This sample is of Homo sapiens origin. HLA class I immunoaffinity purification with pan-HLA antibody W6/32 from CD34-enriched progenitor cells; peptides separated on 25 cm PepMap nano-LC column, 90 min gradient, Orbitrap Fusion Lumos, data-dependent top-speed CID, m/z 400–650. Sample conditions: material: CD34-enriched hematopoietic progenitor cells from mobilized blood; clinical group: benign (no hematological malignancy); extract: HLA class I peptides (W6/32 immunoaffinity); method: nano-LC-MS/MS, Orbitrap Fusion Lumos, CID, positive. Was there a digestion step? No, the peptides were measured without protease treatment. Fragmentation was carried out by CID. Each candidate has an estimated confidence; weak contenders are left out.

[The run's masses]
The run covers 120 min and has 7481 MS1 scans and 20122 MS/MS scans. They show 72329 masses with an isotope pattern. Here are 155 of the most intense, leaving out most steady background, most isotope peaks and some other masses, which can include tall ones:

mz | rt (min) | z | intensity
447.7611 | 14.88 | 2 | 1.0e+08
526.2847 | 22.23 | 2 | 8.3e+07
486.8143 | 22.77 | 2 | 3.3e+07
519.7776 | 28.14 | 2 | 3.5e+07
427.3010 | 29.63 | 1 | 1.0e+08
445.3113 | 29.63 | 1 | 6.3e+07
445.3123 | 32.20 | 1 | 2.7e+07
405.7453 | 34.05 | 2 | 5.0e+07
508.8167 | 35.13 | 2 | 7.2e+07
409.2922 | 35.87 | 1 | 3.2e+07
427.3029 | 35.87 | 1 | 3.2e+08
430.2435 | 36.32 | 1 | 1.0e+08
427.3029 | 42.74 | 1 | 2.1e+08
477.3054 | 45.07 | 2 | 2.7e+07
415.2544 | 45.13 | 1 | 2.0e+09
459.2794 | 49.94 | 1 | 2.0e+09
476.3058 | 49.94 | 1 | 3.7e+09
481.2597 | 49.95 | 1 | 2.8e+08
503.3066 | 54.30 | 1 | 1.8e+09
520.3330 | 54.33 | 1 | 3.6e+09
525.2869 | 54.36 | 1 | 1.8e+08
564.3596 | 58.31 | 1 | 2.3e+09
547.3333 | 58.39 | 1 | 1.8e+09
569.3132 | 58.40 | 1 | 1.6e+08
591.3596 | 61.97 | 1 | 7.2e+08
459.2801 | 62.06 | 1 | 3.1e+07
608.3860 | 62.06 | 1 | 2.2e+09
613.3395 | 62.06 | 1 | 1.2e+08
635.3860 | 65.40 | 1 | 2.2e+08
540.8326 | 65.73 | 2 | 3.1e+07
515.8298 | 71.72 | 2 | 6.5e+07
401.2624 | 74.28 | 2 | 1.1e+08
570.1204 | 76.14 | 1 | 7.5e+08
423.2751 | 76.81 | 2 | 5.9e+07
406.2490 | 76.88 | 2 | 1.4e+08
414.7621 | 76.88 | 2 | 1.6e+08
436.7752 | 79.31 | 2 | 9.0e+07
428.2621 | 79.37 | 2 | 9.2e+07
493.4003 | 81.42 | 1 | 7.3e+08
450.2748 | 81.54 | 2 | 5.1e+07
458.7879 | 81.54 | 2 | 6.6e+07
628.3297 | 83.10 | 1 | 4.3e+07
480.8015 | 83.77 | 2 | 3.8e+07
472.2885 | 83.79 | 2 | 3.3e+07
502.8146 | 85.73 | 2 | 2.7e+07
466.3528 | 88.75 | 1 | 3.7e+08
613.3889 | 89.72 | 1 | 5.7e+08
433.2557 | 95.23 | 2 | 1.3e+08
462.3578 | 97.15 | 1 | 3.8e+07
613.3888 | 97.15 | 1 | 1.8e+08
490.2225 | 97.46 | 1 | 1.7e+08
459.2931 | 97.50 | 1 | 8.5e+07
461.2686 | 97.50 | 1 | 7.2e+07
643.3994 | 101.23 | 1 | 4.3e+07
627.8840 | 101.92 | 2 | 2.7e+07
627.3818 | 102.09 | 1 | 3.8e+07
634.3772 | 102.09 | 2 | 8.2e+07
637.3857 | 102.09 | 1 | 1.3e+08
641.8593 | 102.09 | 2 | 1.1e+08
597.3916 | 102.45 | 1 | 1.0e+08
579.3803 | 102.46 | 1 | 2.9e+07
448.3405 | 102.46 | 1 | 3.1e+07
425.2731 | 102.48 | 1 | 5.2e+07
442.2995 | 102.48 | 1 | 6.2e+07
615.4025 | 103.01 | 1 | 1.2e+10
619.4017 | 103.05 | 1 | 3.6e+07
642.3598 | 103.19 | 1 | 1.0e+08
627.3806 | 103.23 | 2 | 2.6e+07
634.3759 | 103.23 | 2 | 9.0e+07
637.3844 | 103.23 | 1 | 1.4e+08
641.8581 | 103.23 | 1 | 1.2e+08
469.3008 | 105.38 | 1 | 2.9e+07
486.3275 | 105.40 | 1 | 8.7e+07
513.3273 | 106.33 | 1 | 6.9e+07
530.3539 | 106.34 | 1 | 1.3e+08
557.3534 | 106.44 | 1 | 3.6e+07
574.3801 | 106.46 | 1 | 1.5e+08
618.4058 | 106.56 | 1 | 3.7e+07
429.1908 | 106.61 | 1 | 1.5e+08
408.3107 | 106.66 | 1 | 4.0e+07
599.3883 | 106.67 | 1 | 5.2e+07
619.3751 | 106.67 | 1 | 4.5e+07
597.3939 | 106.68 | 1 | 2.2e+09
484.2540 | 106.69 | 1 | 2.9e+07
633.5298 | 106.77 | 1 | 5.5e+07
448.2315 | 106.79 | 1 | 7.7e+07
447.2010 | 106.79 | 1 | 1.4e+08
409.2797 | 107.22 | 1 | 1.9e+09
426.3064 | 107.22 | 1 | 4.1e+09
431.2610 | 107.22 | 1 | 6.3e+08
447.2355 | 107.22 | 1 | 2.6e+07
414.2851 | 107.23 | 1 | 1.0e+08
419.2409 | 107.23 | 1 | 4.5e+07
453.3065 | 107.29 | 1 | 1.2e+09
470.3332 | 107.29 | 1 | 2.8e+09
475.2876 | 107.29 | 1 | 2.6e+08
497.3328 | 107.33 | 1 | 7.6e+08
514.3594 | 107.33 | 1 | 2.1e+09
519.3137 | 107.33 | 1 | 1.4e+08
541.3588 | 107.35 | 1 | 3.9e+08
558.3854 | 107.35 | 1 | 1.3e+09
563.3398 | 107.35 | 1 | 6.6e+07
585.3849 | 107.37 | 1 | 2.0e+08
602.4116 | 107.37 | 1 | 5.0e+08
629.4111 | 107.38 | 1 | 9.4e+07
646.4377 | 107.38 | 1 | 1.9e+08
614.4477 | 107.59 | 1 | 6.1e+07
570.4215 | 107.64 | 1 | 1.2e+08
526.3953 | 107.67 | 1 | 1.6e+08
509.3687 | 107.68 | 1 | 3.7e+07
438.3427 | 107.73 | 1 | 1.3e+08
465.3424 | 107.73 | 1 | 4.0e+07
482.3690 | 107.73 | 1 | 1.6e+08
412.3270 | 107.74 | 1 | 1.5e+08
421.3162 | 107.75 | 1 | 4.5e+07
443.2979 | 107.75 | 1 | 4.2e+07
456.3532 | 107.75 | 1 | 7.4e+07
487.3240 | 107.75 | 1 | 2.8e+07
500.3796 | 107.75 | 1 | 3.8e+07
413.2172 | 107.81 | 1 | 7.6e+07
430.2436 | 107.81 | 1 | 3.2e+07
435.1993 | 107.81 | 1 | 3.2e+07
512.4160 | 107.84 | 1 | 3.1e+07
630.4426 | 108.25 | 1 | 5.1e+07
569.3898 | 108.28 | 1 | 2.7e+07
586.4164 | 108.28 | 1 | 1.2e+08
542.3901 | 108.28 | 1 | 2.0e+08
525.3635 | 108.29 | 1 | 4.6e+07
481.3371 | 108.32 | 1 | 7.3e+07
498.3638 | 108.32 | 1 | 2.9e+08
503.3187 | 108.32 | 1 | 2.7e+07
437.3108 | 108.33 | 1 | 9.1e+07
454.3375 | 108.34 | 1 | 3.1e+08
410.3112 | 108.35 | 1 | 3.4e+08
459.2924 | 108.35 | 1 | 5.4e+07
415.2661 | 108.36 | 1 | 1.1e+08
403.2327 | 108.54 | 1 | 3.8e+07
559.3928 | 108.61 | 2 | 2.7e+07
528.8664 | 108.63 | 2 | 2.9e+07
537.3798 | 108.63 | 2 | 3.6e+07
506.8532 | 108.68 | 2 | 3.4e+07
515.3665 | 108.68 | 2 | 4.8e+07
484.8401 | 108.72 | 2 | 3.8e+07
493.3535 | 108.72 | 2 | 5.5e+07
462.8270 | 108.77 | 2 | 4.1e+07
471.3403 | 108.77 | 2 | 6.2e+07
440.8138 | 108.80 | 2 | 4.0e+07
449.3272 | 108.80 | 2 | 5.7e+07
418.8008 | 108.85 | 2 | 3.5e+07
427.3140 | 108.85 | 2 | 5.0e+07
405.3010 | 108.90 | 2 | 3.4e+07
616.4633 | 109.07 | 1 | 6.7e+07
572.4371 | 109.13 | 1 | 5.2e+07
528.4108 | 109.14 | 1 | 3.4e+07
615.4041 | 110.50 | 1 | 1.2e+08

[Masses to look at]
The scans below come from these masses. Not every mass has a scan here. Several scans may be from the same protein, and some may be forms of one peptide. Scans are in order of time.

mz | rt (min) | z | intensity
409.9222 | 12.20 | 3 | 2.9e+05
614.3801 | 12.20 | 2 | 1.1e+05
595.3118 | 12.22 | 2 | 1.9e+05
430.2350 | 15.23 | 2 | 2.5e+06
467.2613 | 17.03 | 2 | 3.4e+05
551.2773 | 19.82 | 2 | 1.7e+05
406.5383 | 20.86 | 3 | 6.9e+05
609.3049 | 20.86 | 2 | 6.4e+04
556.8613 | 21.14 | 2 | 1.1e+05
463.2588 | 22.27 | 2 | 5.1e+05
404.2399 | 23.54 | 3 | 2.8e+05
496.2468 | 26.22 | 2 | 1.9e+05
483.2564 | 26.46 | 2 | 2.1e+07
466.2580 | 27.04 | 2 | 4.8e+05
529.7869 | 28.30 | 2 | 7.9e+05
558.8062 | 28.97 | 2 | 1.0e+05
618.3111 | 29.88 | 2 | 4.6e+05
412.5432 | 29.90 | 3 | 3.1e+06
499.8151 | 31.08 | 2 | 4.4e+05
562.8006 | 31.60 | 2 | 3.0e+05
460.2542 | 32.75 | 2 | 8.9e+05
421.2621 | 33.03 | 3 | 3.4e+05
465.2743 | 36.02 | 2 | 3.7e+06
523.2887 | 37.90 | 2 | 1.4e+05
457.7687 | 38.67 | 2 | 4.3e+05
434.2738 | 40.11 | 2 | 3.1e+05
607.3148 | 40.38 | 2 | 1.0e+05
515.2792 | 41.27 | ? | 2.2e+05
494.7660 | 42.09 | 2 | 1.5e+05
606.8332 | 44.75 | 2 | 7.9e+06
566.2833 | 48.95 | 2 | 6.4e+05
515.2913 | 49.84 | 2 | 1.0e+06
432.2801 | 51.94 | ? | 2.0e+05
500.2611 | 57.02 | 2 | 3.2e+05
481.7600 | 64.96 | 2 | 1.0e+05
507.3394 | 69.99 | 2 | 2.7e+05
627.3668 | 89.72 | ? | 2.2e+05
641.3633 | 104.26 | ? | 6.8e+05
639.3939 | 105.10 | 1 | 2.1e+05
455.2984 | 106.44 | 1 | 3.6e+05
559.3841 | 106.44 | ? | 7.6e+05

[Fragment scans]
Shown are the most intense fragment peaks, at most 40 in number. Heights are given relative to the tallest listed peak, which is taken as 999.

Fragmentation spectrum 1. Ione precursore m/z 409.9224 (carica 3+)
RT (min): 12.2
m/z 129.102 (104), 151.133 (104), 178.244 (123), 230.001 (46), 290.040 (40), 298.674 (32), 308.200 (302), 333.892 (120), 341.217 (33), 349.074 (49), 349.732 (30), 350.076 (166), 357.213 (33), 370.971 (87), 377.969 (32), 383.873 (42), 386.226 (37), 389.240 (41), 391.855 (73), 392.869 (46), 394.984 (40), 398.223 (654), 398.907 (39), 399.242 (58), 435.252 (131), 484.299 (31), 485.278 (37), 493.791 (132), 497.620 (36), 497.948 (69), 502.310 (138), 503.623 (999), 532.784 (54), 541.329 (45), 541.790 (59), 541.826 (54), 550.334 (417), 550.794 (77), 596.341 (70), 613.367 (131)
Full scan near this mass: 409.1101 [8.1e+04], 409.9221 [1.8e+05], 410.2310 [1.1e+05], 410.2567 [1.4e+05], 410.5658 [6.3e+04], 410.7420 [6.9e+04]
Identified fragments:
| m/z | ion |
|---|---|
| 129.102 | y1-H2O |
| 298.674 | b5-NH3^2+ |
| 308.200 | y5^2+ |
| 484.299 | y4-H2O |
| 485.278 | y4-NH3 |
| 493.791 | y8^2+ |
| 502.310 | y4 |
| 541.329 | b9^2+ |
| 541.826 | y9-NH3^2+ |
| 550.334 | y9^2+ |
| 596.341 | b5-NH3 |
| 613.367 | b5 |
ID: KLKQDIARQK
Est. probability: 99%

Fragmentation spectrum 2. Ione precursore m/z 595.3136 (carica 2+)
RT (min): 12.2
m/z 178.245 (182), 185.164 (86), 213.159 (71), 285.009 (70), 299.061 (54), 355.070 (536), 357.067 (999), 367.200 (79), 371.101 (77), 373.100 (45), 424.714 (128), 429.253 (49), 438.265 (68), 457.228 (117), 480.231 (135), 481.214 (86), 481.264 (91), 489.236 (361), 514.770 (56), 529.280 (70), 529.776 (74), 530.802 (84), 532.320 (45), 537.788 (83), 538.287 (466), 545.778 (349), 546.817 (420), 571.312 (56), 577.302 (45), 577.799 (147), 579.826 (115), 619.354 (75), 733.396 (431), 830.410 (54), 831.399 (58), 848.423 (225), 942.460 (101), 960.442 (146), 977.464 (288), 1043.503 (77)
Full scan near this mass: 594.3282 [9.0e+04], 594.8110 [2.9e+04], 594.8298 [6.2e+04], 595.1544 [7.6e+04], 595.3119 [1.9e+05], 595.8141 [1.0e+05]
Identified fragments:
| m/z | ion |
|---|---|
| 185.164 | a2 |
| 213.159 | b2 |
| 367.200 | y6^2+ |
| 424.714 | y7^2+ |
| 457.228 | b4 |
| 480.231 | y8-H2O^2+ |
| 489.236 | y8^2+ |
| 532.320 | y4 |
| 545.778 | y9^2+ |
| 619.354 | y5 |
| 733.396 | y6 |
| 830.410 | y7-H2O |
| 831.399 | y7-NH3 |
| 848.423 | y7 |
| 942.460 | b8 |
| 960.442 | y8-NH3 |
| 977.464 | y8 |
| 1043.503 | b9 |
ID: VLEDNSQRTK
Est. probability: 99%

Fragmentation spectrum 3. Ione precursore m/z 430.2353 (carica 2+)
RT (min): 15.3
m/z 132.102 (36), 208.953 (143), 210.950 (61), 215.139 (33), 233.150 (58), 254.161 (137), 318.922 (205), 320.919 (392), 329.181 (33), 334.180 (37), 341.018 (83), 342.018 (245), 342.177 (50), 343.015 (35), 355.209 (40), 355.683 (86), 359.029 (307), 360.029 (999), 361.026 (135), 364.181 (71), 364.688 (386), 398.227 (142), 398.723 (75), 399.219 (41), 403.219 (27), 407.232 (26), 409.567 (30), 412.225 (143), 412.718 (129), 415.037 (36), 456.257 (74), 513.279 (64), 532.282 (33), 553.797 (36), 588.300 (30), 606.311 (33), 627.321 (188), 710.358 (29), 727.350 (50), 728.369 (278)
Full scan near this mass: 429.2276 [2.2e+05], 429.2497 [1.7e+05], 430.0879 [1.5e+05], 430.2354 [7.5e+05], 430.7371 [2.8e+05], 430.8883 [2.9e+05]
Identified fragments:
| m/z | ion |
|---|---|
| 132.102 | y1 |
| 215.139 | y2-H2O |
| 233.150 | y2 |
| 254.161 | b2 |
| 329.181 | y3-H2O |
| 355.209 | b3 |
| 355.683 | b7-H2O^2+ |
| 364.688 | b7^2+ |
| 456.257 | b4 |
| 513.279 | b5 |
| 588.300 | y6-H2O |
| 606.311 | y6 |
| 627.321 | b6 |
| 710.358 | b7-H2O |
| 728.369 | b7 |
ID: RPTTGNTL
Est. probability: 99%

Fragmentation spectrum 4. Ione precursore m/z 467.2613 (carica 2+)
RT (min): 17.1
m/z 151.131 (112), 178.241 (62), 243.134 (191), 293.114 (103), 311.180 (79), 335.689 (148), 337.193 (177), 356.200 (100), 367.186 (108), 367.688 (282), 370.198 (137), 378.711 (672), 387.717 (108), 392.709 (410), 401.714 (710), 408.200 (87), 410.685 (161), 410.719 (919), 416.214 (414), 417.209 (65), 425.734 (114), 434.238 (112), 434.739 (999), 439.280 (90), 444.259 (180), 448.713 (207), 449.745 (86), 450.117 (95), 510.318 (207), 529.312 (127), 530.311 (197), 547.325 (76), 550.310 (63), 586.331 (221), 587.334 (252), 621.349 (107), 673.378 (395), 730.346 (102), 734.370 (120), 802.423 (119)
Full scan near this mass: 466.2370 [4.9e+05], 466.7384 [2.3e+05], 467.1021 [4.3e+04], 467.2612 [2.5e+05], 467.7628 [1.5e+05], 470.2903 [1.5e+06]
Identified fragments:
| m/z | ion |
|---|---|
| 243.134 | y2-H2O |
| 311.180 | b3 |
| 337.193 | b6^2+ |
| 392.709 | b7-H2O^2+ |
| 401.714 | b7^2+ |
| 439.280 | b4 |
| 510.318 | b5 |
| 673.378 | b6 |
| 802.423 | b7 |
ID: GPRKAYEL
Est. probability: 99%

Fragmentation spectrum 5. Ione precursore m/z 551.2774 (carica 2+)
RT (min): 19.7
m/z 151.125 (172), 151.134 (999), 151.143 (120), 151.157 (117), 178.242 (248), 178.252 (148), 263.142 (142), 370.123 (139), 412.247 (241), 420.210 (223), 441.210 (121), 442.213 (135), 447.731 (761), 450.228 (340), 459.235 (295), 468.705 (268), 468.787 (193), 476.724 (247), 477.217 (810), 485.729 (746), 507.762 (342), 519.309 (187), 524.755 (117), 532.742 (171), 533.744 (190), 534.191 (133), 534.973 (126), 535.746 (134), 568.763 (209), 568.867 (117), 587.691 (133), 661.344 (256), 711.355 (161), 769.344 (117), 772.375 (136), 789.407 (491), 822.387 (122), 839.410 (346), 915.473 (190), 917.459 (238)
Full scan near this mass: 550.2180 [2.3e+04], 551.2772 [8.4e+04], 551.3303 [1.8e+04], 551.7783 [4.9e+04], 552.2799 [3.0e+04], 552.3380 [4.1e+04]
Identified fragments:
| m/z | ion |
|---|---|
| 263.142 | y2 |
| 420.210 | b7^2+ |
| 441.210 | b4 |
| 459.235 | y7^2+ |
| 476.724 | b8-H2O^2+ |
| 477.217 | b8-NH3^2+ |
| 485.729 | b8^2+ |
| 507.762 | y8^2+ |
| 661.344 | y5 |
| 711.355 | b6 |
| 772.375 | y6-NH3 |
| 789.407 | y6 |
| 822.387 | b7-NH3 |
| 839.410 | b7 |
| 917.459 | y7 |
ID: SPQQNRQML
Est. probability: 99%

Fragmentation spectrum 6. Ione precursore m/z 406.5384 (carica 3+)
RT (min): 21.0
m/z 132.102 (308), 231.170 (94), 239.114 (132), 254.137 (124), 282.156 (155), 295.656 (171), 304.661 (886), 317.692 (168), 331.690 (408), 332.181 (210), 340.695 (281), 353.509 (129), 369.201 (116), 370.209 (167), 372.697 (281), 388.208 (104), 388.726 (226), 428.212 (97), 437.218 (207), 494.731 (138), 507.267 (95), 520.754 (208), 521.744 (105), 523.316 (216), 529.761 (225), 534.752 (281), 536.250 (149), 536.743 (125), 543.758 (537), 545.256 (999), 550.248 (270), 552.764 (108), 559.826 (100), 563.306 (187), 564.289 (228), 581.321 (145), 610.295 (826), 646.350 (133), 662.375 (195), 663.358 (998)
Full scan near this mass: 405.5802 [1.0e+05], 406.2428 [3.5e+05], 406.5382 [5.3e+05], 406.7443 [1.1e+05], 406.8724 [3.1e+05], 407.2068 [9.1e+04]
Identified fragments:
| m/z | ion |
|---|---|
| 372.697 | y5^2+ |
| 428.212 | y6-H2O^2+ |
| 437.218 | y6^2+ |
| 494.731 | y7^2+ |
| 536.250 | b8^2+ |
| 536.743 | y8-NH3^2+ |
| 545.256 | y8^2+ |
| 581.321 | y4 |
ID: KTDEYFRMK
Est. probability: 99%

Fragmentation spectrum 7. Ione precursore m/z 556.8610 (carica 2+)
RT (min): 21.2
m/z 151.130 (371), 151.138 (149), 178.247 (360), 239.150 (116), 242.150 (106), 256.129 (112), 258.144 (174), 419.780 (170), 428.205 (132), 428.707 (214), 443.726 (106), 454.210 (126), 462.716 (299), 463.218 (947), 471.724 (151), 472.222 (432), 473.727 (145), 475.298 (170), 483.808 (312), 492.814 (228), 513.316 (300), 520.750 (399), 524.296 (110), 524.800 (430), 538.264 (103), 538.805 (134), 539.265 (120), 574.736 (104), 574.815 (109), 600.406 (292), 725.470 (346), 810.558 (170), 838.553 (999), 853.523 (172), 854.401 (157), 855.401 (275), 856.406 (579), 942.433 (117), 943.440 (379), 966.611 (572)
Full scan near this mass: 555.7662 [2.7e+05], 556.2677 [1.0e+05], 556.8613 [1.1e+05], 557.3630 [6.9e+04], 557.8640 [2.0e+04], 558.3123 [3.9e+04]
Identified fragments:
| m/z | ion |
|---|---|
| 258.144 | y2-NH3 |
| 419.780 | b7^2+ |
| 475.298 | b8-NH3^2+ |
| 483.808 | b8^2+ |
| 492.814 | y8^2+ |
| 513.316 | b4 |
| 600.406 | y5 |
| 725.470 | b6 |
| 810.558 | a7 |
| 838.553 | b7 |
| 853.523 | y7-H2O |
| 966.611 | b8 |
ID: KIRDVLIQK
Est. probability: 99%

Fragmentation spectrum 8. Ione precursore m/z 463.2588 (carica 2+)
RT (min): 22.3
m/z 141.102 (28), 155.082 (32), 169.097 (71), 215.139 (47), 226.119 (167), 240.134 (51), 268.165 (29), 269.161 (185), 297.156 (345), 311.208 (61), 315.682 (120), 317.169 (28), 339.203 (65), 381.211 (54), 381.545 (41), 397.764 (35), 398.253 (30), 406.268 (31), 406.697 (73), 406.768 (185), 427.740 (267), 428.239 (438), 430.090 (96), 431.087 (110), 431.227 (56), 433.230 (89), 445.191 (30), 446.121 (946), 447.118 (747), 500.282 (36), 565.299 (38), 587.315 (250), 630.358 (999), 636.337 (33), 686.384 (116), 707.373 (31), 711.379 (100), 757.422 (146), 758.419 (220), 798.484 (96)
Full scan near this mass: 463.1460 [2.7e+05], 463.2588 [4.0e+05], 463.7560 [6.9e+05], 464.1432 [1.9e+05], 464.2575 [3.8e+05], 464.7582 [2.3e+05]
Identified fragments:
| m/z | ion |
|---|---|
| 141.102 | a2 |
| 169.097 | b2 |
| 215.139 | y2 |
| 240.134 | b3 |
| 311.208 | a4 |
| 339.203 | b4 |
| 427.740 | y8^2+ |
| 500.282 | y4 |
| 587.315 | y5 |
| 686.384 | y6 |
| 711.379 | b7 |
| 757.422 | y7 |
ID: APAVSREPV
Est. probability: 99%

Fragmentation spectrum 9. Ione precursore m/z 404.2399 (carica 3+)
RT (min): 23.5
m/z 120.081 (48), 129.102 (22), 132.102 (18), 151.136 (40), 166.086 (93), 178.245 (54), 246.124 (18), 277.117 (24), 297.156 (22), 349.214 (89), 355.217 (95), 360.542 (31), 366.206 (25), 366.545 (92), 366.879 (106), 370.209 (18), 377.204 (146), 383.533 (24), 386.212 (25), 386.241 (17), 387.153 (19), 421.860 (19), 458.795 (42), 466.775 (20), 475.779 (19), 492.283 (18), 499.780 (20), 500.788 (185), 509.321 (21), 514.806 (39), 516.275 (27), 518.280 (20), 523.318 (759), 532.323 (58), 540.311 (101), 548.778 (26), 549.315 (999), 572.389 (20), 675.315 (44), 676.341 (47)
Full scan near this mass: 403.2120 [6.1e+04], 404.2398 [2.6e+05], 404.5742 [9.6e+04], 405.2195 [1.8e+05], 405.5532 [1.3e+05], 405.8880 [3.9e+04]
Identified fragments:
| m/z | ion |
|---|---|
| 120.081 | F immonium |
| 166.086 | y1 |
| 277.117 | y2-H2O |
| 366.545 | y9^3+ |
| 366.879 | y9^3+ isotope |
| 458.795 | b8^2+ |
| 500.788 | y8^2+ |
| 514.806 | b9-NH3^2+ |
| 523.318 | b9^2+ |
| 540.311 | y9-H2O^2+ |
| 549.315 | y9^2+ |
ID: LPKRPRPAEF
Est. probability: 90%

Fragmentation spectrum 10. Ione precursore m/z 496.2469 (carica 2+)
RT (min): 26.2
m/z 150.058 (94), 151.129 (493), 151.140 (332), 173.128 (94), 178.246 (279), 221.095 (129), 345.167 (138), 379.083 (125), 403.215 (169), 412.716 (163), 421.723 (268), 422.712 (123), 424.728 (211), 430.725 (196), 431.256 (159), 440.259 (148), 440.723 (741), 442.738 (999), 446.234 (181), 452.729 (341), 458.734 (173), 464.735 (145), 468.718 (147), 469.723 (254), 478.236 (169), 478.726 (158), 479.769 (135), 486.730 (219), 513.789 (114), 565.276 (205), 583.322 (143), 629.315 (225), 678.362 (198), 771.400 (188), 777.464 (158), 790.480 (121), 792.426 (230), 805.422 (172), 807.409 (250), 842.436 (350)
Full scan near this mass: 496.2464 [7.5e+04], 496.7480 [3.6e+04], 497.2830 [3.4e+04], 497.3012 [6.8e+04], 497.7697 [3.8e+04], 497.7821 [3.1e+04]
Identified fragments:
| m/z | ion |
|---|---|
| 150.058 | y1 |
| 221.095 | y2 |
| 412.716 | b8-H2O^2+ |
| 421.723 | b8^2+ |
| 452.729 | y8^2+ |
| 565.276 | y5 |
| 583.322 | b5 |
| 678.362 | y6 |
| 771.400 | b7 |
| 807.409 | y7 |
| 842.436 | b8 |
ID: SPELRSTAM
Est. probability: 99%

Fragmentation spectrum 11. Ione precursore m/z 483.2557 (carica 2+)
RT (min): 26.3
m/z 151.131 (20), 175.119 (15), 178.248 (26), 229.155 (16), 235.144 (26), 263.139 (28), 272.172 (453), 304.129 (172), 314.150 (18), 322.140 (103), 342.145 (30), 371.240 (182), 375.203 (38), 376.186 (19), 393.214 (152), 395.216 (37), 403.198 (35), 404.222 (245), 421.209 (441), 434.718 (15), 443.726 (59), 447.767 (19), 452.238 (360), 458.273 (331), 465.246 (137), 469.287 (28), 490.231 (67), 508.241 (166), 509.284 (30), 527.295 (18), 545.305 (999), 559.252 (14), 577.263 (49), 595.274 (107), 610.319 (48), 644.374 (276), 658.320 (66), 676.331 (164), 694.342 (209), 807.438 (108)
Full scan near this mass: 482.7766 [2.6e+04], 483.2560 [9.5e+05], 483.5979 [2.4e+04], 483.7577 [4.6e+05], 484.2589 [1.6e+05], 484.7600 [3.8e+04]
Identified fragments:
| m/z | ion |
|---|---|
| 175.119 | y1 |
| 235.144 | internal YV-CO |
| 263.139 | internal YV |
| 272.172 | y2 |
| 304.129 | b3-H2O |
| 322.140 | b3 |
| 371.240 | y3 |
| 393.214 | a4 |
| 395.216 | y7-H2O^2+ |
| 403.198 | b4-H2O |
| 404.222 | y7^2+ |
| 421.209 | b4 |
| 458.273 | y4 |
| 490.231 | b5-H2O |
| 508.241 | b5 |
| 527.295 | y5-H2O |
| 545.305 | y5 |
| 577.263 | b6-H2O |
| 595.274 | b6 |
| 644.374 | y6 |
| 676.331 | b7-H2O |
| 694.342 | b7 |
| 807.438 | y7 |
ID: GTYVSSVPR
Est. probability: 99%

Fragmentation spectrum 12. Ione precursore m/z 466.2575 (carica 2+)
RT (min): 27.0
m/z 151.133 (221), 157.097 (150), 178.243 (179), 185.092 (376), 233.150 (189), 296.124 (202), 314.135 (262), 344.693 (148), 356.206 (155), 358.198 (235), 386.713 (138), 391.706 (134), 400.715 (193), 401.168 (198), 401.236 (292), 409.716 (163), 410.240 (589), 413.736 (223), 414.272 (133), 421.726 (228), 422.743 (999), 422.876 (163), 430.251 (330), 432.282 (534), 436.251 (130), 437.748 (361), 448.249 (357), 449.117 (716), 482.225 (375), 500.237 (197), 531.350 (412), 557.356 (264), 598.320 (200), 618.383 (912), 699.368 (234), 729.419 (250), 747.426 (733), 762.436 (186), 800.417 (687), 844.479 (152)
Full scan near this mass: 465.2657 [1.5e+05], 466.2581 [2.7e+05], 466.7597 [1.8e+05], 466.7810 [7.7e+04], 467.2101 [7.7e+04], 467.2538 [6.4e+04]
Identified fragments:
| m/z | ion |
|---|---|
| 157.097 | a2 |
| 185.092 | b2 |
| 233.150 | y2 |
| 296.124 | b3-H2O |
| 314.135 | b3 |
| 391.706 | b8-H2O^2+ |
| 400.715 | b8^2+ |
| 401.168 | b4 |
| 413.736 | y8-H2O^2+ |
| 414.272 | y4-H2O |
| 422.743 | y8^2+ |
| 432.282 | y4 |
| 482.225 | b5-H2O |
| 500.237 | b5 |
| 531.350 | y5 |
| 618.383 | y6 |
| 699.368 | b7 |
| 729.419 | y7-H2O |
| 747.426 | y7 |
| 800.417 | b8 |
| 844.479 | y8 |
ID: SPESVKATL
Est. probability: 99%

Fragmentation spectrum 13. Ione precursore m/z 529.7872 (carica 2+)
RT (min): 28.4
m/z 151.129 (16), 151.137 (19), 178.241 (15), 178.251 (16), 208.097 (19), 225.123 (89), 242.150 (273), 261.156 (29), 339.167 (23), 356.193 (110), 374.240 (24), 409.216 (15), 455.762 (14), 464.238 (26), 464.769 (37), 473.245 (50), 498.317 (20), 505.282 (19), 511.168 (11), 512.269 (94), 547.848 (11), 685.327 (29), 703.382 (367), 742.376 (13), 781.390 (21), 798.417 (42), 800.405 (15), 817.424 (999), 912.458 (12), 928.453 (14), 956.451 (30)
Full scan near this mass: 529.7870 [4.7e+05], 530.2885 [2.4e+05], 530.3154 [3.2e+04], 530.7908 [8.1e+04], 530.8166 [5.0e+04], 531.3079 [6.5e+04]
Identified fragments:
| m/z | ion |
|---|---|
| 225.123 | b2-NH3 |
| 242.150 | b2 |
| 261.156 | y2 |
| 339.167 | b3-NH3 |
| 356.193 | b3 |
| 374.240 | y3 |
| 409.216 | y7^2+ |
| 464.238 | y8-H2O^2+ |
| 473.245 | y8^2+ |
| 505.282 | y4 |
| 685.327 | b6 |
| 703.382 | y6 |
| 781.390 | b7-NH3 |
| 798.417 | b7 |
| 800.405 | y7-NH3 |
| 817.424 | y7 |
| 912.458 | b8 |
| 928.453 | y8-NH3 |
ID: IQNPTMINK
Est. probability: 99%

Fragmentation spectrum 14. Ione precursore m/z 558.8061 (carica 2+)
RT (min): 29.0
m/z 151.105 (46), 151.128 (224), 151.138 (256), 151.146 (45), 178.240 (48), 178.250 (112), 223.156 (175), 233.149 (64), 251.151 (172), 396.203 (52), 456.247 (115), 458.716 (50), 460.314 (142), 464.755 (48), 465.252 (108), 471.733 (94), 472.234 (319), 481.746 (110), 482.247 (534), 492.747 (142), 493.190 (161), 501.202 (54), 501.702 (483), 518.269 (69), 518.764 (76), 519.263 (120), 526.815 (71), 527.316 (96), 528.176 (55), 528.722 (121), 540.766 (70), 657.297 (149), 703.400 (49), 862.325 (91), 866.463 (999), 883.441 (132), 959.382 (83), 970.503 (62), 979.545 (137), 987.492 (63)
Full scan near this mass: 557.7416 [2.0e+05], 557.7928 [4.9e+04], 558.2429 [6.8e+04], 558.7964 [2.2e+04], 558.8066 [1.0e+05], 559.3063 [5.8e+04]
Identified fragments:
| m/z | ion |
|---|---|
| 223.156 | a2 |
| 251.151 | b2 |
| 396.203 | b3-H2O |
| 460.314 | y4 |
| 657.297 | b5 |
| 703.400 | y6 |
| 866.463 | y7 |
| 970.503 | b8 |
| 979.545 | y8 |
ID: HIYQDVTLK
Est. probability: 99%

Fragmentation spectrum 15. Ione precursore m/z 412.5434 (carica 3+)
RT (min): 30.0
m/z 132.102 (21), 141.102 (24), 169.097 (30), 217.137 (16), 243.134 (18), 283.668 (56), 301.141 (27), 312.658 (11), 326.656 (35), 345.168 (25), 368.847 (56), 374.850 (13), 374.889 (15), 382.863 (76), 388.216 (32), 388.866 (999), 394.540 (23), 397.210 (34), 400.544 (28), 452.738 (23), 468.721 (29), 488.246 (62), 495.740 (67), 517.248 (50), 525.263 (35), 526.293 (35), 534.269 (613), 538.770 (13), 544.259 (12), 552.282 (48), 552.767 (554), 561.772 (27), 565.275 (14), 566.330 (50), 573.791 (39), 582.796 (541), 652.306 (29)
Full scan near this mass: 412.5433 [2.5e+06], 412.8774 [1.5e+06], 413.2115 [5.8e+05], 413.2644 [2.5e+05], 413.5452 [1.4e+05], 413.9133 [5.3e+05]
Identified fragments:
| m/z | ion |
|---|---|
| 132.102 | y1 |
| 141.102 | a2 |
| 169.097 | b2 |
| 243.134 | y2-H2O |
| 388.216 | y6^2+ |
| 388.866 | y9^3+ |
| 452.738 | y7^2+ |
| 488.246 | b8^2+ |
| 525.263 | y8-H2O^2+ |
| 534.269 | y8^2+ |
| 544.259 | b9-NH3^2+ |
| 552.767 | b9^2+ |
| 573.791 | y9-H2O^2+ |
| 582.796 | y9^2+ |
ID: APYERRAMEL
Est. probability: 99%

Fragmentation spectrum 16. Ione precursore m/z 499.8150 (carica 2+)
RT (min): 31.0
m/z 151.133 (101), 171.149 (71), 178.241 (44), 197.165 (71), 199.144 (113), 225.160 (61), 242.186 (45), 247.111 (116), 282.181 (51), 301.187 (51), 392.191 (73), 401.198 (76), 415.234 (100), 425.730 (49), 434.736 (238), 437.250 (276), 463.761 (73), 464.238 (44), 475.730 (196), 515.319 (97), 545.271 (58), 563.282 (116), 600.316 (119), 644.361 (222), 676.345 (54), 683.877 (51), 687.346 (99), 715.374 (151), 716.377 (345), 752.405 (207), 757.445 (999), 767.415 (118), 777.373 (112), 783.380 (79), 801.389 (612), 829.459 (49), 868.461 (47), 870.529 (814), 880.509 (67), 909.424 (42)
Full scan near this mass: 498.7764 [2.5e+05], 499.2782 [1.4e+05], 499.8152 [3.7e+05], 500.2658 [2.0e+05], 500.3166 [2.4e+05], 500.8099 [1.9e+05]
Identified fragments:
| m/z | ion |
|---|---|
| 225.160 | b2-NH3 |
| 242.186 | b2 |
| 301.187 | y3 |
| 515.319 | y5 |
| 644.361 | y6 |
| 757.445 | y7 |
| 870.529 | y8 |
ID: KLLELTGPK
Est. probability: 99%

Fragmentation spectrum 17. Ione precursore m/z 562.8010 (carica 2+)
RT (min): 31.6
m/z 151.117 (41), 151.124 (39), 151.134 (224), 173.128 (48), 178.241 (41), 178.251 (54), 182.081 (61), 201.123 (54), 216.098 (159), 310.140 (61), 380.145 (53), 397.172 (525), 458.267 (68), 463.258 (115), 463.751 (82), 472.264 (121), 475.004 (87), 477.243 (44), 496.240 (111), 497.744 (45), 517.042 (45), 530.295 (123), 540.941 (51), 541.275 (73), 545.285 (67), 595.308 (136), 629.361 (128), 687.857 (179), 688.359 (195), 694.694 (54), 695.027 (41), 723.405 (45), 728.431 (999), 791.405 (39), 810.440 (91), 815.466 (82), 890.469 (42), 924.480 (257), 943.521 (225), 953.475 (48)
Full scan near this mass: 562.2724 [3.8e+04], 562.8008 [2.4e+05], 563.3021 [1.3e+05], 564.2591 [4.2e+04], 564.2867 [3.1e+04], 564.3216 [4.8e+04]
Identified fragments:
| m/z | ion |
|---|---|
| 173.128 | a2 |
| 182.081 | y1 |
| 201.123 | b2 |
| 216.098 | internal SQ |
| 310.140 | y2 |
| 380.145 | y3-NH3 |
| 397.172 | y3 |
| 463.258 | b9-H2O^2+ |
| 463.751 | b9-NH3^2+ |
| 472.264 | b9^2+ |
| 496.240 | y4 |
| 530.295 | b5 |
| 595.308 | y5 |
| 629.361 | b6 |
| 723.405 | y6 |
| 728.431 | b7 |
| 810.440 | y7 |
| 815.466 | b8 |
| 924.480 | y8 |
| 943.521 | b9 |
ID: SLNSKVVSQY
Est. probability: 99%

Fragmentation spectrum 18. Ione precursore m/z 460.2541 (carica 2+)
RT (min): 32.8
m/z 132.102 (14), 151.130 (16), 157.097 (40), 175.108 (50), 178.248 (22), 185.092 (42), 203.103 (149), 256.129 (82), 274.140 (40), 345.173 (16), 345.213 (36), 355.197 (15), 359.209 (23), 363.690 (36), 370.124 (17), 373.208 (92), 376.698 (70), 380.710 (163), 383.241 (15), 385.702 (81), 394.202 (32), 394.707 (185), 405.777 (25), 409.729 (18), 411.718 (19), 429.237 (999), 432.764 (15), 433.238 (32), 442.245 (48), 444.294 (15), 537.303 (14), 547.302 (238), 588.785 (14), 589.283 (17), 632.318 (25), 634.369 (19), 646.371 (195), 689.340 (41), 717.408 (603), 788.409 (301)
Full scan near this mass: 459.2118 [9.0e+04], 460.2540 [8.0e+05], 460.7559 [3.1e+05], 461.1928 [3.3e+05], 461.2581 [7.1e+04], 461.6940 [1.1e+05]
Identified fragments:
| m/z | ion |
|---|---|
| 132.102 | y1 |
| 157.097 | internal GV |
| 175.108 | a2 |
| 185.092 | b2-H2O |
| 203.103 | b2 |
| 256.129 | b3-H2O |
| 274.140 | b3 |
| 345.173 | b7^2+ |
| 345.213 | a4 |
| 355.197 | b4-H2O |
| 359.209 | y7^2+ |
| 373.208 | b4 |
| 385.702 | b8-H2O^2+ |
| 394.707 | b8^2+ |
| 409.729 | y8^2+ |
| 444.294 | y4 |
| 547.302 | y5 |
| 632.318 | b6 |
| 646.371 | y6 |
| 689.340 | b7 |
| 717.408 | y7 |
| 788.409 | b8 |
ID: TTAVCRGVL
Est. probability: 99%

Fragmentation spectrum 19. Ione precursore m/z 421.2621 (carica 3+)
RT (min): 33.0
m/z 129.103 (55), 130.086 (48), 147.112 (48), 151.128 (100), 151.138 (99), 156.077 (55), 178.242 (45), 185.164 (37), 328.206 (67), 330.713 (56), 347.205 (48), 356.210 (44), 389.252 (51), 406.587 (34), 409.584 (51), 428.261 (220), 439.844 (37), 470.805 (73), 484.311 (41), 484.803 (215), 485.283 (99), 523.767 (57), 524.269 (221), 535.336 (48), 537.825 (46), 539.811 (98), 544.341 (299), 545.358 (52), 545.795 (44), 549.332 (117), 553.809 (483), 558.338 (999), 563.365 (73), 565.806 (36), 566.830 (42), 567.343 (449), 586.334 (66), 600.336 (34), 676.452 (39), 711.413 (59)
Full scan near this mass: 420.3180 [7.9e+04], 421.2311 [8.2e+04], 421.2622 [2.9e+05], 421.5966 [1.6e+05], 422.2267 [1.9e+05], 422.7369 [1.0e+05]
Identified fragments:
| m/z | ion |
|---|---|
| 129.103 | y1-H2O |
| 130.086 | y1-NH3 |
| 147.112 | y1 |
| 389.252 | y6^2+ |
| 428.261 | b8^2+ |
| 484.803 | b9^2+ |
| 485.283 | b5 |
| 544.341 | y10-H2O^2+ |
| 545.358 | y4-H2O |
| 549.332 | b10-H2O^2+ |
| 558.338 | b10^2+ |
| 563.365 | y4 |
| 586.334 | b6 |
| 676.452 | y5 |
ID: RLSGATIRIFK
Est. probability: 99%

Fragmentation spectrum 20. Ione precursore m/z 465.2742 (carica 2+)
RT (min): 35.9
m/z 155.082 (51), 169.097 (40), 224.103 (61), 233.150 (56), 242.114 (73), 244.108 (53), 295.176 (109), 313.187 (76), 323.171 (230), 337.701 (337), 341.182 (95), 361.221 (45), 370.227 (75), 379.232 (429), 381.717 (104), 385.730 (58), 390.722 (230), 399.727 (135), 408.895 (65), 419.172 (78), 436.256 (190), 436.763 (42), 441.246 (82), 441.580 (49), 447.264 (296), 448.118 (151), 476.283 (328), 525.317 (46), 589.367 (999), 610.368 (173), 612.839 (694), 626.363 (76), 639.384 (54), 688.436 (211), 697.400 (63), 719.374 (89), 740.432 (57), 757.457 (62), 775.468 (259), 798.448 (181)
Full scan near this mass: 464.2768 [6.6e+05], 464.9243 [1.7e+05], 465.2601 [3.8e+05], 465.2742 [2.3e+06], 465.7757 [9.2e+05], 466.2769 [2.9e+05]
Identified fragments:
| m/z | ion |
|---|---|
| 155.082 | b2 |
| 224.103 | b3-H2O |
| 233.150 | y2 |
| 242.114 | b3 |
| 313.187 | a4 |
| 323.171 | b4-H2O |
| 341.182 | b4 |
| 379.232 | y7-H2O^2+ |
| 390.722 | b8-H2O^2+ |
| 399.727 | b8^2+ |
| 436.256 | b5-H2O |
| 436.763 | y8^2+ |
| 476.283 | y4 |
| 589.367 | y5 |
| 610.368 | b6 |
| 688.436 | y6 |
| 697.400 | b7 |
| 757.457 | y7-H2O |
| 775.468 | y7 |
| 798.448 | b8 |
ID: GPSVLRSTL
Est. probability: 99%

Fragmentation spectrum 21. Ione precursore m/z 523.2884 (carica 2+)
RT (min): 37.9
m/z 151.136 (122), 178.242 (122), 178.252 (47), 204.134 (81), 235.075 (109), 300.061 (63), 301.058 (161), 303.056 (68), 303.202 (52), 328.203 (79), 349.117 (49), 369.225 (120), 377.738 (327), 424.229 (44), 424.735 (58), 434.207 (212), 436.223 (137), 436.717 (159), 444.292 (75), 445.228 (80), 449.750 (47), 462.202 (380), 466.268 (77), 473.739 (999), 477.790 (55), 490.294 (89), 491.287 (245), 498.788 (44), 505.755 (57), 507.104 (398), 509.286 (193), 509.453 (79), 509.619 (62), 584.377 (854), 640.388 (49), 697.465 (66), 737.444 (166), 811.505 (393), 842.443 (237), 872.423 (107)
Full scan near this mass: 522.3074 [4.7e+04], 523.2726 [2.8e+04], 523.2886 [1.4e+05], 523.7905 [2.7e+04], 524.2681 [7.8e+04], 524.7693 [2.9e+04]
Identified fragments:
| m/z | ion |
|---|---|
| 204.134 | y2 |
| 235.075 | b2 |
| 303.202 | y3 |
| 349.117 | b3 |
| 434.207 | a4 |
| 462.202 | b4 |
| 491.287 | parent-CH4SO^2+ |
| 584.377 | y6 |
| 697.465 | y7 |
| 811.505 | y8 |
| 842.443 | b8 |
ID: SM[+15.9949]NIPALVGK
Est. probability: 99%

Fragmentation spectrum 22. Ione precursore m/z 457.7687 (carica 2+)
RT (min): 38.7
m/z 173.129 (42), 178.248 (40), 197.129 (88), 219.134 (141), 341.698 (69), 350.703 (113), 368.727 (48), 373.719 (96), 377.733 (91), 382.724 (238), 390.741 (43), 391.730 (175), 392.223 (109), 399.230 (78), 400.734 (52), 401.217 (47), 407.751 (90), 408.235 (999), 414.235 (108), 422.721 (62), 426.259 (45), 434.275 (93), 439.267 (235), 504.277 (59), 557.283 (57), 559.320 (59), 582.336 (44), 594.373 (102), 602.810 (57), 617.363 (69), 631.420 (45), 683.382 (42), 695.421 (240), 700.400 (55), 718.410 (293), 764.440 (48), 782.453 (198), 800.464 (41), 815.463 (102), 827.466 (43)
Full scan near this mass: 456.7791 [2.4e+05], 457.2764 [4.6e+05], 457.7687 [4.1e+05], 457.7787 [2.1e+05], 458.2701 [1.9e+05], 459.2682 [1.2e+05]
Identified fragments:
| m/z | ion |
|---|---|
| 197.129 | b2 |
| 350.703 | y6-H2O^2+ |
| 392.223 | b7^2+ |
| 399.230 | y7-H2O^2+ |
| 408.235 | y7^2+ |
| 504.277 | y4 |
| 617.363 | y5 |
| 700.400 | y6-H2O |
| 718.410 | y6 |
| 815.463 | y7 |
ID: VPTLRSEL
Est. probability: 99%
Apparently also in the isolation window: LPRGGLTSI (2+), giving y2 219.134, b6 594.373, b7 695.421, b8 782.453, y8 800.464

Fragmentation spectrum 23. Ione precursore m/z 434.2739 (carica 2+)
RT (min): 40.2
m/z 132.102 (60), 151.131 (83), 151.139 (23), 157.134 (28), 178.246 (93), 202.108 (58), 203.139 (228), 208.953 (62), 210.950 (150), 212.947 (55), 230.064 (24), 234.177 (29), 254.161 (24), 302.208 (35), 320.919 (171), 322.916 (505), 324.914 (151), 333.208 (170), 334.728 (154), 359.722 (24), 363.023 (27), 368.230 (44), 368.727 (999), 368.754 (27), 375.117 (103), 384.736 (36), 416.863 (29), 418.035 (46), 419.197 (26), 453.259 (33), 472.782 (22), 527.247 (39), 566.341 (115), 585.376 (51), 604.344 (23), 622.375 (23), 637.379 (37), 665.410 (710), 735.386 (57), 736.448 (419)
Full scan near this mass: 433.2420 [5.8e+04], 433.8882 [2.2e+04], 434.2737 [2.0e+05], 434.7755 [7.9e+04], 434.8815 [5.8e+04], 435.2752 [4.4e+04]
Identified fragments:
| m/z | ion |
|---|---|
| 132.102 | y1 |
| 203.139 | y2 |
| 254.161 | b2 |
| 302.208 | y3 |
| 333.208 | b7^2+ |
| 359.722 | b8-H2O^2+ |
| 368.727 | b8^2+ |
| 453.259 | b5 |
| 566.341 | b6 |
| 665.410 | b7 |
| 736.448 | b8 |
ID: RPAGALVAL
Est. probability: 99%

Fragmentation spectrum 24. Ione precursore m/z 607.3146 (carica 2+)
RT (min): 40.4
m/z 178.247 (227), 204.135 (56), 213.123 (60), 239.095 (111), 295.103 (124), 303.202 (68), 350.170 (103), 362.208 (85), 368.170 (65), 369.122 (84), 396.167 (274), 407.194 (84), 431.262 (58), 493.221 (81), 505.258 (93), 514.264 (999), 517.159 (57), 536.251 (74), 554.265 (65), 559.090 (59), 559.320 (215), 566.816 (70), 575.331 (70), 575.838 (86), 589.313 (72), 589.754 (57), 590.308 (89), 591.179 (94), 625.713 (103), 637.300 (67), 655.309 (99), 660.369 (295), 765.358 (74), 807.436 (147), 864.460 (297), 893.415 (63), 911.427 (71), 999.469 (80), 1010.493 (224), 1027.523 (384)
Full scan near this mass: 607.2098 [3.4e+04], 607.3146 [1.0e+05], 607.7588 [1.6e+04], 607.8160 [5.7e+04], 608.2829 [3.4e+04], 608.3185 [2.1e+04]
Identified fragments:
| m/z | ion |
|---|---|
| 204.135 | y2 |
| 303.202 | y3 |
| 350.170 | b3 |
| 407.194 | b4 |
| 431.262 | y4 |
| 505.258 | y10-H2O^2+ |
| 514.264 | y10^2+ |
| 536.251 | b5-H2O |
| 554.265 | b5 |
| 559.320 | y6 |
| 637.300 | b6-H2O |
| 655.309 | b6 |
| 660.369 | y7 |
| 765.358 | b8-H2O |
| 807.436 | y8 |
| 864.460 | y9 |
| 893.415 | b9-H2O |
| 911.427 | b9 |
| 1010.493 | b10 |
| 1027.523 | y10 |
ID: SVYGFTGAQVGK
Est. probability: 99%

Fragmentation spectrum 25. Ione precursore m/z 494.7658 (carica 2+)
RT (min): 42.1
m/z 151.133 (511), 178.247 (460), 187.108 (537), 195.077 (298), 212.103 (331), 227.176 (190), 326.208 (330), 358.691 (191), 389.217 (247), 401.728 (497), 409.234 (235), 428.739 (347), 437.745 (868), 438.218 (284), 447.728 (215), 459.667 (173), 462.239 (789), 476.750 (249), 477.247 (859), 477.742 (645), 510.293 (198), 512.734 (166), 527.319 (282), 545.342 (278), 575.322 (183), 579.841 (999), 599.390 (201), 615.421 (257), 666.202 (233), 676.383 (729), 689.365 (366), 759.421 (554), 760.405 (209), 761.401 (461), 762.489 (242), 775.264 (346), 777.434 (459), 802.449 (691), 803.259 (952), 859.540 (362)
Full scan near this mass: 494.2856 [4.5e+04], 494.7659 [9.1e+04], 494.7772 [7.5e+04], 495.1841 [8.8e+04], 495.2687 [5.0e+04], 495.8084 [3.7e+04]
Identified fragments:
| m/z | ion |
|---|---|
| 195.077 | b2-NH3 |
| 212.103 | b2 |
| 389.217 | y7^2+ |
| 428.739 | y8-H2O^2+ |
| 437.745 | y8^2+ |
| 545.342 | y5 |
| 676.383 | y6 |
| 759.421 | y7-H2O |
| 760.405 | y7-NH3 |
| 777.434 | y7 |
ID: NPTMRLGSL
Est. probability: 99%

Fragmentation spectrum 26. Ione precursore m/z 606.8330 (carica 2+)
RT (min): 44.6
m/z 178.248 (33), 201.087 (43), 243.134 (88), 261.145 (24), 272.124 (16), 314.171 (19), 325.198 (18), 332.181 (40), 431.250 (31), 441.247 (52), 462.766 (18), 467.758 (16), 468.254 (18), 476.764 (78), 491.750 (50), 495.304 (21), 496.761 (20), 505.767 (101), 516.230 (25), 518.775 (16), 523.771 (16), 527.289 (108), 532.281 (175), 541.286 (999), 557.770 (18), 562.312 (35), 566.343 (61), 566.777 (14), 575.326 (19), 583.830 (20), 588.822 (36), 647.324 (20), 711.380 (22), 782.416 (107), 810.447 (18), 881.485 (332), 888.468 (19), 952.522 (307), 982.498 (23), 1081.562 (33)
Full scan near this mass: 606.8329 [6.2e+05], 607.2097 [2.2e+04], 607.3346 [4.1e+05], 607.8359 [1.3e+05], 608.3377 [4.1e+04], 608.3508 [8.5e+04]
Identified fragments:
| m/z | ion |
|---|---|
| 201.087 | internal AE |
| 243.134 | y2-H2O |
| 261.145 | y2 |
| 314.171 | y3-H2O |
| 325.198 | b3 |
| 332.181 | y3 |
| 431.250 | y4 |
| 441.247 | b8^2+ |
| 467.758 | b9-H2O^2+ |
| 468.254 | b9-NH3^2+ |
| 476.764 | b9^2+ |
| 495.304 | internal PRLQ |
| 532.281 | b10-H2O^2+ |
| 541.286 | b10^2+ |
| 562.312 | y10-H2O^2+ |
| 566.343 | b5 |
| 647.324 | y6 |
| 711.380 | internal PRLQSE |
| 782.416 | b7 |
| 881.485 | b8 |
| 888.468 | y8 |
| 952.522 | b9 |
| 1081.562 | b10 |
ID: APRLQSEVAEL
Est. probability: 99%

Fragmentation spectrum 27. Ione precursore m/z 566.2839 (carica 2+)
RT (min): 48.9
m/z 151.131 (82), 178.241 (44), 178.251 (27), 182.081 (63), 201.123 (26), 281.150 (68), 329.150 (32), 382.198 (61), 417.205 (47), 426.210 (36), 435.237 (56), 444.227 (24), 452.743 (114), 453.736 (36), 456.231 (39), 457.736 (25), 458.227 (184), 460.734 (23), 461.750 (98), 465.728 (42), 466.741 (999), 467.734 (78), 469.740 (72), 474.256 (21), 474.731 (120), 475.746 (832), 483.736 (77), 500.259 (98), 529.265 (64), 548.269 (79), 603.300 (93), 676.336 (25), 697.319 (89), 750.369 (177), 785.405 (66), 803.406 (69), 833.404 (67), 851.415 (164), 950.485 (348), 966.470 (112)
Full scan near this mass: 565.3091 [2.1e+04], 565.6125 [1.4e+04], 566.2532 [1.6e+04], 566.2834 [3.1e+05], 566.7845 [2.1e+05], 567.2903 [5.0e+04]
Identified fragments:
| m/z | ion |
|---|---|
| 182.081 | y1 |
| 201.123 | internal TV |
| 281.150 | y2 |
| 382.198 | y3 |
| 417.205 | b7-H2O^2+ |
| 426.210 | b7^2+ |
| 456.231 | b4 |
| 466.741 | b8-H2O^2+ |
| 475.746 | b8^2+ |
| 500.259 | y8-H2O^2+ |
| 529.265 | y4 |
| 603.300 | b5 |
| 676.336 | y5 |
| 750.369 | b6 |
| 833.404 | b7-H2O |
| 851.415 | b7 |
| 950.485 | b8 |
ID: NRGQFFTVY
Est. probability: 99%
Apparently also in the isolation window: SPHLPPSSYF (2+), giving y2 329.150, b4 435.237, y6 697.319, b8 803.406, b9 966.470

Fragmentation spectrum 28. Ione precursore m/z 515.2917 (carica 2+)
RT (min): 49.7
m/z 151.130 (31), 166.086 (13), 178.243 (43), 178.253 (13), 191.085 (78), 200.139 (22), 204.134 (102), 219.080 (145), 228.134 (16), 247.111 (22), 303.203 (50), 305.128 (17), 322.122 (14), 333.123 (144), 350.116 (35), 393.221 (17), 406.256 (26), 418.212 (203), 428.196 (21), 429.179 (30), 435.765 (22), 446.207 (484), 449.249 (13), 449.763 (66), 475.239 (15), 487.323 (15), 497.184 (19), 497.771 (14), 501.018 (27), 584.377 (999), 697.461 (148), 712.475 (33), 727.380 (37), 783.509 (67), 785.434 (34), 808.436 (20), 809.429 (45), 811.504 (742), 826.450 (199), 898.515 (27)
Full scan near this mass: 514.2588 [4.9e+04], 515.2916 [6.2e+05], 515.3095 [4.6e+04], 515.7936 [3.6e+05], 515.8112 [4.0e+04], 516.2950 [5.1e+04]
Against scan 21, this peptide measures about 15.99 Da lighter. The peaks in common include scan 21's y2, y3, y6, y7 and y8. Shifted by that mass: scan 21's b2 to 219.080, b3 to 333.123, b4 to 446.207, b8 to 826.450.
Identified fragments:
| m/z | ion |
|---|---|
| 191.085 | a2 |
| 200.139 | internal NI-CO |
| 204.134 | y2 |
| 219.080 | b2 |
| 228.134 | internal NI |
| 303.203 | y3 |
| 305.128 | a3 |
| 333.123 | b3 |
| 406.256 | y8^2+ |
| 418.212 | a4 |
| 428.196 | b4-H2O |
| 429.179 | b4-NH3 |
| 446.207 | b4 |
| 487.323 | y5 |
| 584.377 | y6 |
| 697.461 | y7 |
| 727.380 | b7 |
| 808.436 | b8-H2O |
| 809.429 | b8-NH3 |
| 811.504 | y8 |
| 826.450 | b8 |
ID: SMNIPALVGK
Est. probability: 99%
Apparently also in the isolation window: VM[+15.9949]APRTLLL (2+), giving b2 247.111, y6 712.475, y7 783.509, b7 785.434, b8 898.515

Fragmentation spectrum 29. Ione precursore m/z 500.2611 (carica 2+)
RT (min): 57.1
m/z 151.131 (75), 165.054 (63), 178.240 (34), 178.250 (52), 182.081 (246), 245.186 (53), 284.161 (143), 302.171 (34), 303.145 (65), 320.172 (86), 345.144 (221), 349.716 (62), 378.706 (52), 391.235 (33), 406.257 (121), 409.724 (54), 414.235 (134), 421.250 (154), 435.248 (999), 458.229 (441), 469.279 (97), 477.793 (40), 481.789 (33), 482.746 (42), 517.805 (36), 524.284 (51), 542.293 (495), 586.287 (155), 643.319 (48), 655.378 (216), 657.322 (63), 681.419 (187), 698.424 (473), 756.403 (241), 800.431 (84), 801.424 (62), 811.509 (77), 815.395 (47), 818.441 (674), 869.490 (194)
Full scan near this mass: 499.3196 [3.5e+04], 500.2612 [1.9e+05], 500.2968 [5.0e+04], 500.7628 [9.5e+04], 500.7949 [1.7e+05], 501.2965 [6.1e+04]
Identified fragments:
| m/z | ion |
|---|---|
| 182.081 | y1 |
| 345.144 | y2 |
| 414.235 | b5 |
| 458.229 | y3 |
| 524.284 | b6-H2O |
| 542.293 | b6 |
| 586.287 | y4 |
| 655.378 | b7 |
| 657.322 | y5 |
| 800.431 | b8-H2O |
| 815.395 | y7 |
| 818.441 | b8 |
ID: ALSAAQLYY
Est. probability: 70%
Also possible: SLVNQIYY [20%]; LKGDQLYY [10%]

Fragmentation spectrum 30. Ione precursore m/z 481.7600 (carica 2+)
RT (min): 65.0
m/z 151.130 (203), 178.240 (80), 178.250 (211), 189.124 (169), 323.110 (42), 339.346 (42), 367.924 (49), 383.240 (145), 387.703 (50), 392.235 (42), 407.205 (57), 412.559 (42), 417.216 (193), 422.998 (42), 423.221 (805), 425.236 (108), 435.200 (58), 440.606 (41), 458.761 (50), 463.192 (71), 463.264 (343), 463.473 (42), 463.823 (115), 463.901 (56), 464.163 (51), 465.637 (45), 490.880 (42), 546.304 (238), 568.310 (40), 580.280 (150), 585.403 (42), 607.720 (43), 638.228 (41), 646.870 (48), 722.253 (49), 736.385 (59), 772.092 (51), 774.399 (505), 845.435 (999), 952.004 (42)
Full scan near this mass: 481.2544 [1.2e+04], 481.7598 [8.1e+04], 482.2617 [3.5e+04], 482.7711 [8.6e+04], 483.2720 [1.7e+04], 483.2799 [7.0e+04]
Identified fragments:
| m/z | ion |
|---|---|
| 189.124 | y2 |
| 383.240 | b3 |
| 387.703 | b6^2+ |
| 417.216 | y4 |
| 423.221 | b7^2+ |
| 425.236 | y7^2+ |
| 546.304 | b4 |
| 580.280 | y5 |
| 736.385 | y6 |
| 774.399 | b6 |
| 845.435 | b7 |
ID: [+42.0106]-ALRYPMAV
Est. probability: 99%

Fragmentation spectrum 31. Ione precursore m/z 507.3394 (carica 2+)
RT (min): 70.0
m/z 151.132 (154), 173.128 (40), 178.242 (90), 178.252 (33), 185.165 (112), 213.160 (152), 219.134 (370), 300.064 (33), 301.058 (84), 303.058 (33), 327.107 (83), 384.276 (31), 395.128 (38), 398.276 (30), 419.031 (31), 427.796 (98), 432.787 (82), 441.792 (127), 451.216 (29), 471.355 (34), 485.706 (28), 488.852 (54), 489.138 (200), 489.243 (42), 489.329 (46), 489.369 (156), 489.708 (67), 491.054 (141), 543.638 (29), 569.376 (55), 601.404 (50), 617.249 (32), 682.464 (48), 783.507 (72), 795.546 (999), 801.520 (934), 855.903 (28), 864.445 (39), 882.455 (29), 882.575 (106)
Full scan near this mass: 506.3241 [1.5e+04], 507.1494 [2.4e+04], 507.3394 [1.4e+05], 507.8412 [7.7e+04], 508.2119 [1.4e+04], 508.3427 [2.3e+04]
Identified fragments:
| m/z | ion |
|---|---|
| 185.165 | a2 |
| 213.160 | b2 |
| 219.134 | y2 |
| 398.276 | b7^2+ |
| 432.787 | b8-H2O^2+ |
| 441.792 | b8^2+ |
| 569.376 | b5 |
| 601.404 | y5 |
| 682.464 | b6 |
| 783.507 | y7-H2O |
| 795.546 | b7 |
| 801.520 | y7 |
| 882.575 | b8 |
ID: IVSLRLLSL
Est. probability: 99%

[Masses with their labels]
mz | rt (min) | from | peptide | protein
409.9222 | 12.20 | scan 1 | KLKQDIARQK | MACF1
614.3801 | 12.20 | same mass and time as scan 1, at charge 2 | KLKQDIARQK | MACF1
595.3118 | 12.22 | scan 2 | VLEDNSQRTK | MACF1
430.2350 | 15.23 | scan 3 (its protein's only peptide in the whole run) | RPTTGNTL | MICU1 (rests on one peptide)
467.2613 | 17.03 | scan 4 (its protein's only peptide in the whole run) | GPRKAYEL | SETX (rests on one peptide)
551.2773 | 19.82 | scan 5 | SPQQNRQML | MACF1
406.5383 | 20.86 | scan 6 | KTDEYFRMK | TBC1D15 (or a close relative)
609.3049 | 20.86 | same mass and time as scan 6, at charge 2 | KTDEYFRMK | TBC1D15 (or a close relative)
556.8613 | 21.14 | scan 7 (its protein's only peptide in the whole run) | KIRDVLIQK | IMPACT (rests on one peptide)
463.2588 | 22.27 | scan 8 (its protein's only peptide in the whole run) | APAVSREPV | GEMIN5 (rests on one peptide)
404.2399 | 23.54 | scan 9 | LPKRPRPAEF | PRAM1
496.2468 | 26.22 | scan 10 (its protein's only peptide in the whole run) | SPELRSTAM | MTOR (rests on one peptide)
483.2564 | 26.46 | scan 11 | GTYVSSVPR | HLA-DOA
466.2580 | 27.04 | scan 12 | SPESVKATL | CHAMP1
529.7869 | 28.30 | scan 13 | IQNPTMINK | SP2
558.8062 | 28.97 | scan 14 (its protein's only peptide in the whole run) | HIYQDVTLK | BBS9 (rests on one peptide)
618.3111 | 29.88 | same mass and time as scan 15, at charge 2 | APYERRAMEL | RPL36
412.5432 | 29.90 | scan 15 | APYERRAMEL | RPL36
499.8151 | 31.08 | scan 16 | KLLELTGPK | A1BG
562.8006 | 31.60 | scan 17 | SLNSKVVSQY | CCT4
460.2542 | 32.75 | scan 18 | TTAVCRGVL | A1BG
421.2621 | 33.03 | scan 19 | RLSGATIRIFK | SPTLC2 (or a close relative)
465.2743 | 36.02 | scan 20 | GPSVLRSTL | NCOR1
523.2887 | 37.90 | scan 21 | SM[+15.9949]NIPALVGK | SPTLC2 (or a close relative)
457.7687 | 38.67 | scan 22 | VPTLRSEL | MACF1 (or a close relative)
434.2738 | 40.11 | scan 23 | RPAGALVAL | TYSND1
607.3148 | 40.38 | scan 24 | SVYGFTGAQVGK | POLD1
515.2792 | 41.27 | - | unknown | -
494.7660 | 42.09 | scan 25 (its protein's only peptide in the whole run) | NPTMRLGSL | PRKCH (rests on one peptide)
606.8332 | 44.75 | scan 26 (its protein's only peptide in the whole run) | APRLQSEVAEL | IST1 (rests on one peptide)
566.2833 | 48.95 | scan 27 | NRGQFFTVY | SBNO2
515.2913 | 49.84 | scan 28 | SMNIPALVGK | SPTLC2 (or a close relative)
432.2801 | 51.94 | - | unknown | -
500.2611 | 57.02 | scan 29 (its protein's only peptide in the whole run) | ALSAAQLYY (uncertain) | ADGRG7, if the peptide is right (rests on one peptide)
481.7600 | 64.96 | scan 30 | [+42.0106]-ALRYPMAV | RPL36
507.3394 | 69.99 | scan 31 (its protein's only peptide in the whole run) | IVSLRLLSL | C3orf38 (rests on one peptide)
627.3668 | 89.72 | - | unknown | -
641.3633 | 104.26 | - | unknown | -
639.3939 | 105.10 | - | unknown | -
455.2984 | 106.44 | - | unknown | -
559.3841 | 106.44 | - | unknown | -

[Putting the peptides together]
- Scans 1, 2, 5 and 22: 4 peptides of Microtubule-actin cross-linking factor 1, isoforms 1/2/3/4/5 (MACF1, Q9UPN3). These scans cover residues 893-902, 1128-1135, 3564-3572 and 4157-4166 of its 7388 residues. 1 of the peptides could also come from a close relative.
- Scans 15 and 30: 2 peptides of Large ribosomal subunit protein eL36 (RPL36, Q9Y3U8). These scans cover residues 2-9 and 51-60 of its 105 residues.
- Scans 16 and 18: 2 peptides of Alpha-1B-glycoprotein (A1BG, P04217). These scans cover residues 106-114 and 135-143 of its 495 residues.
- Scans 19, 21 and 28: 2 peptides of Serine palmitoyltransferase 2 (SPTLC2, O15270). These scans cover residues 243-252 and 271-281 of its 562 residues. Each could also come from a close relative.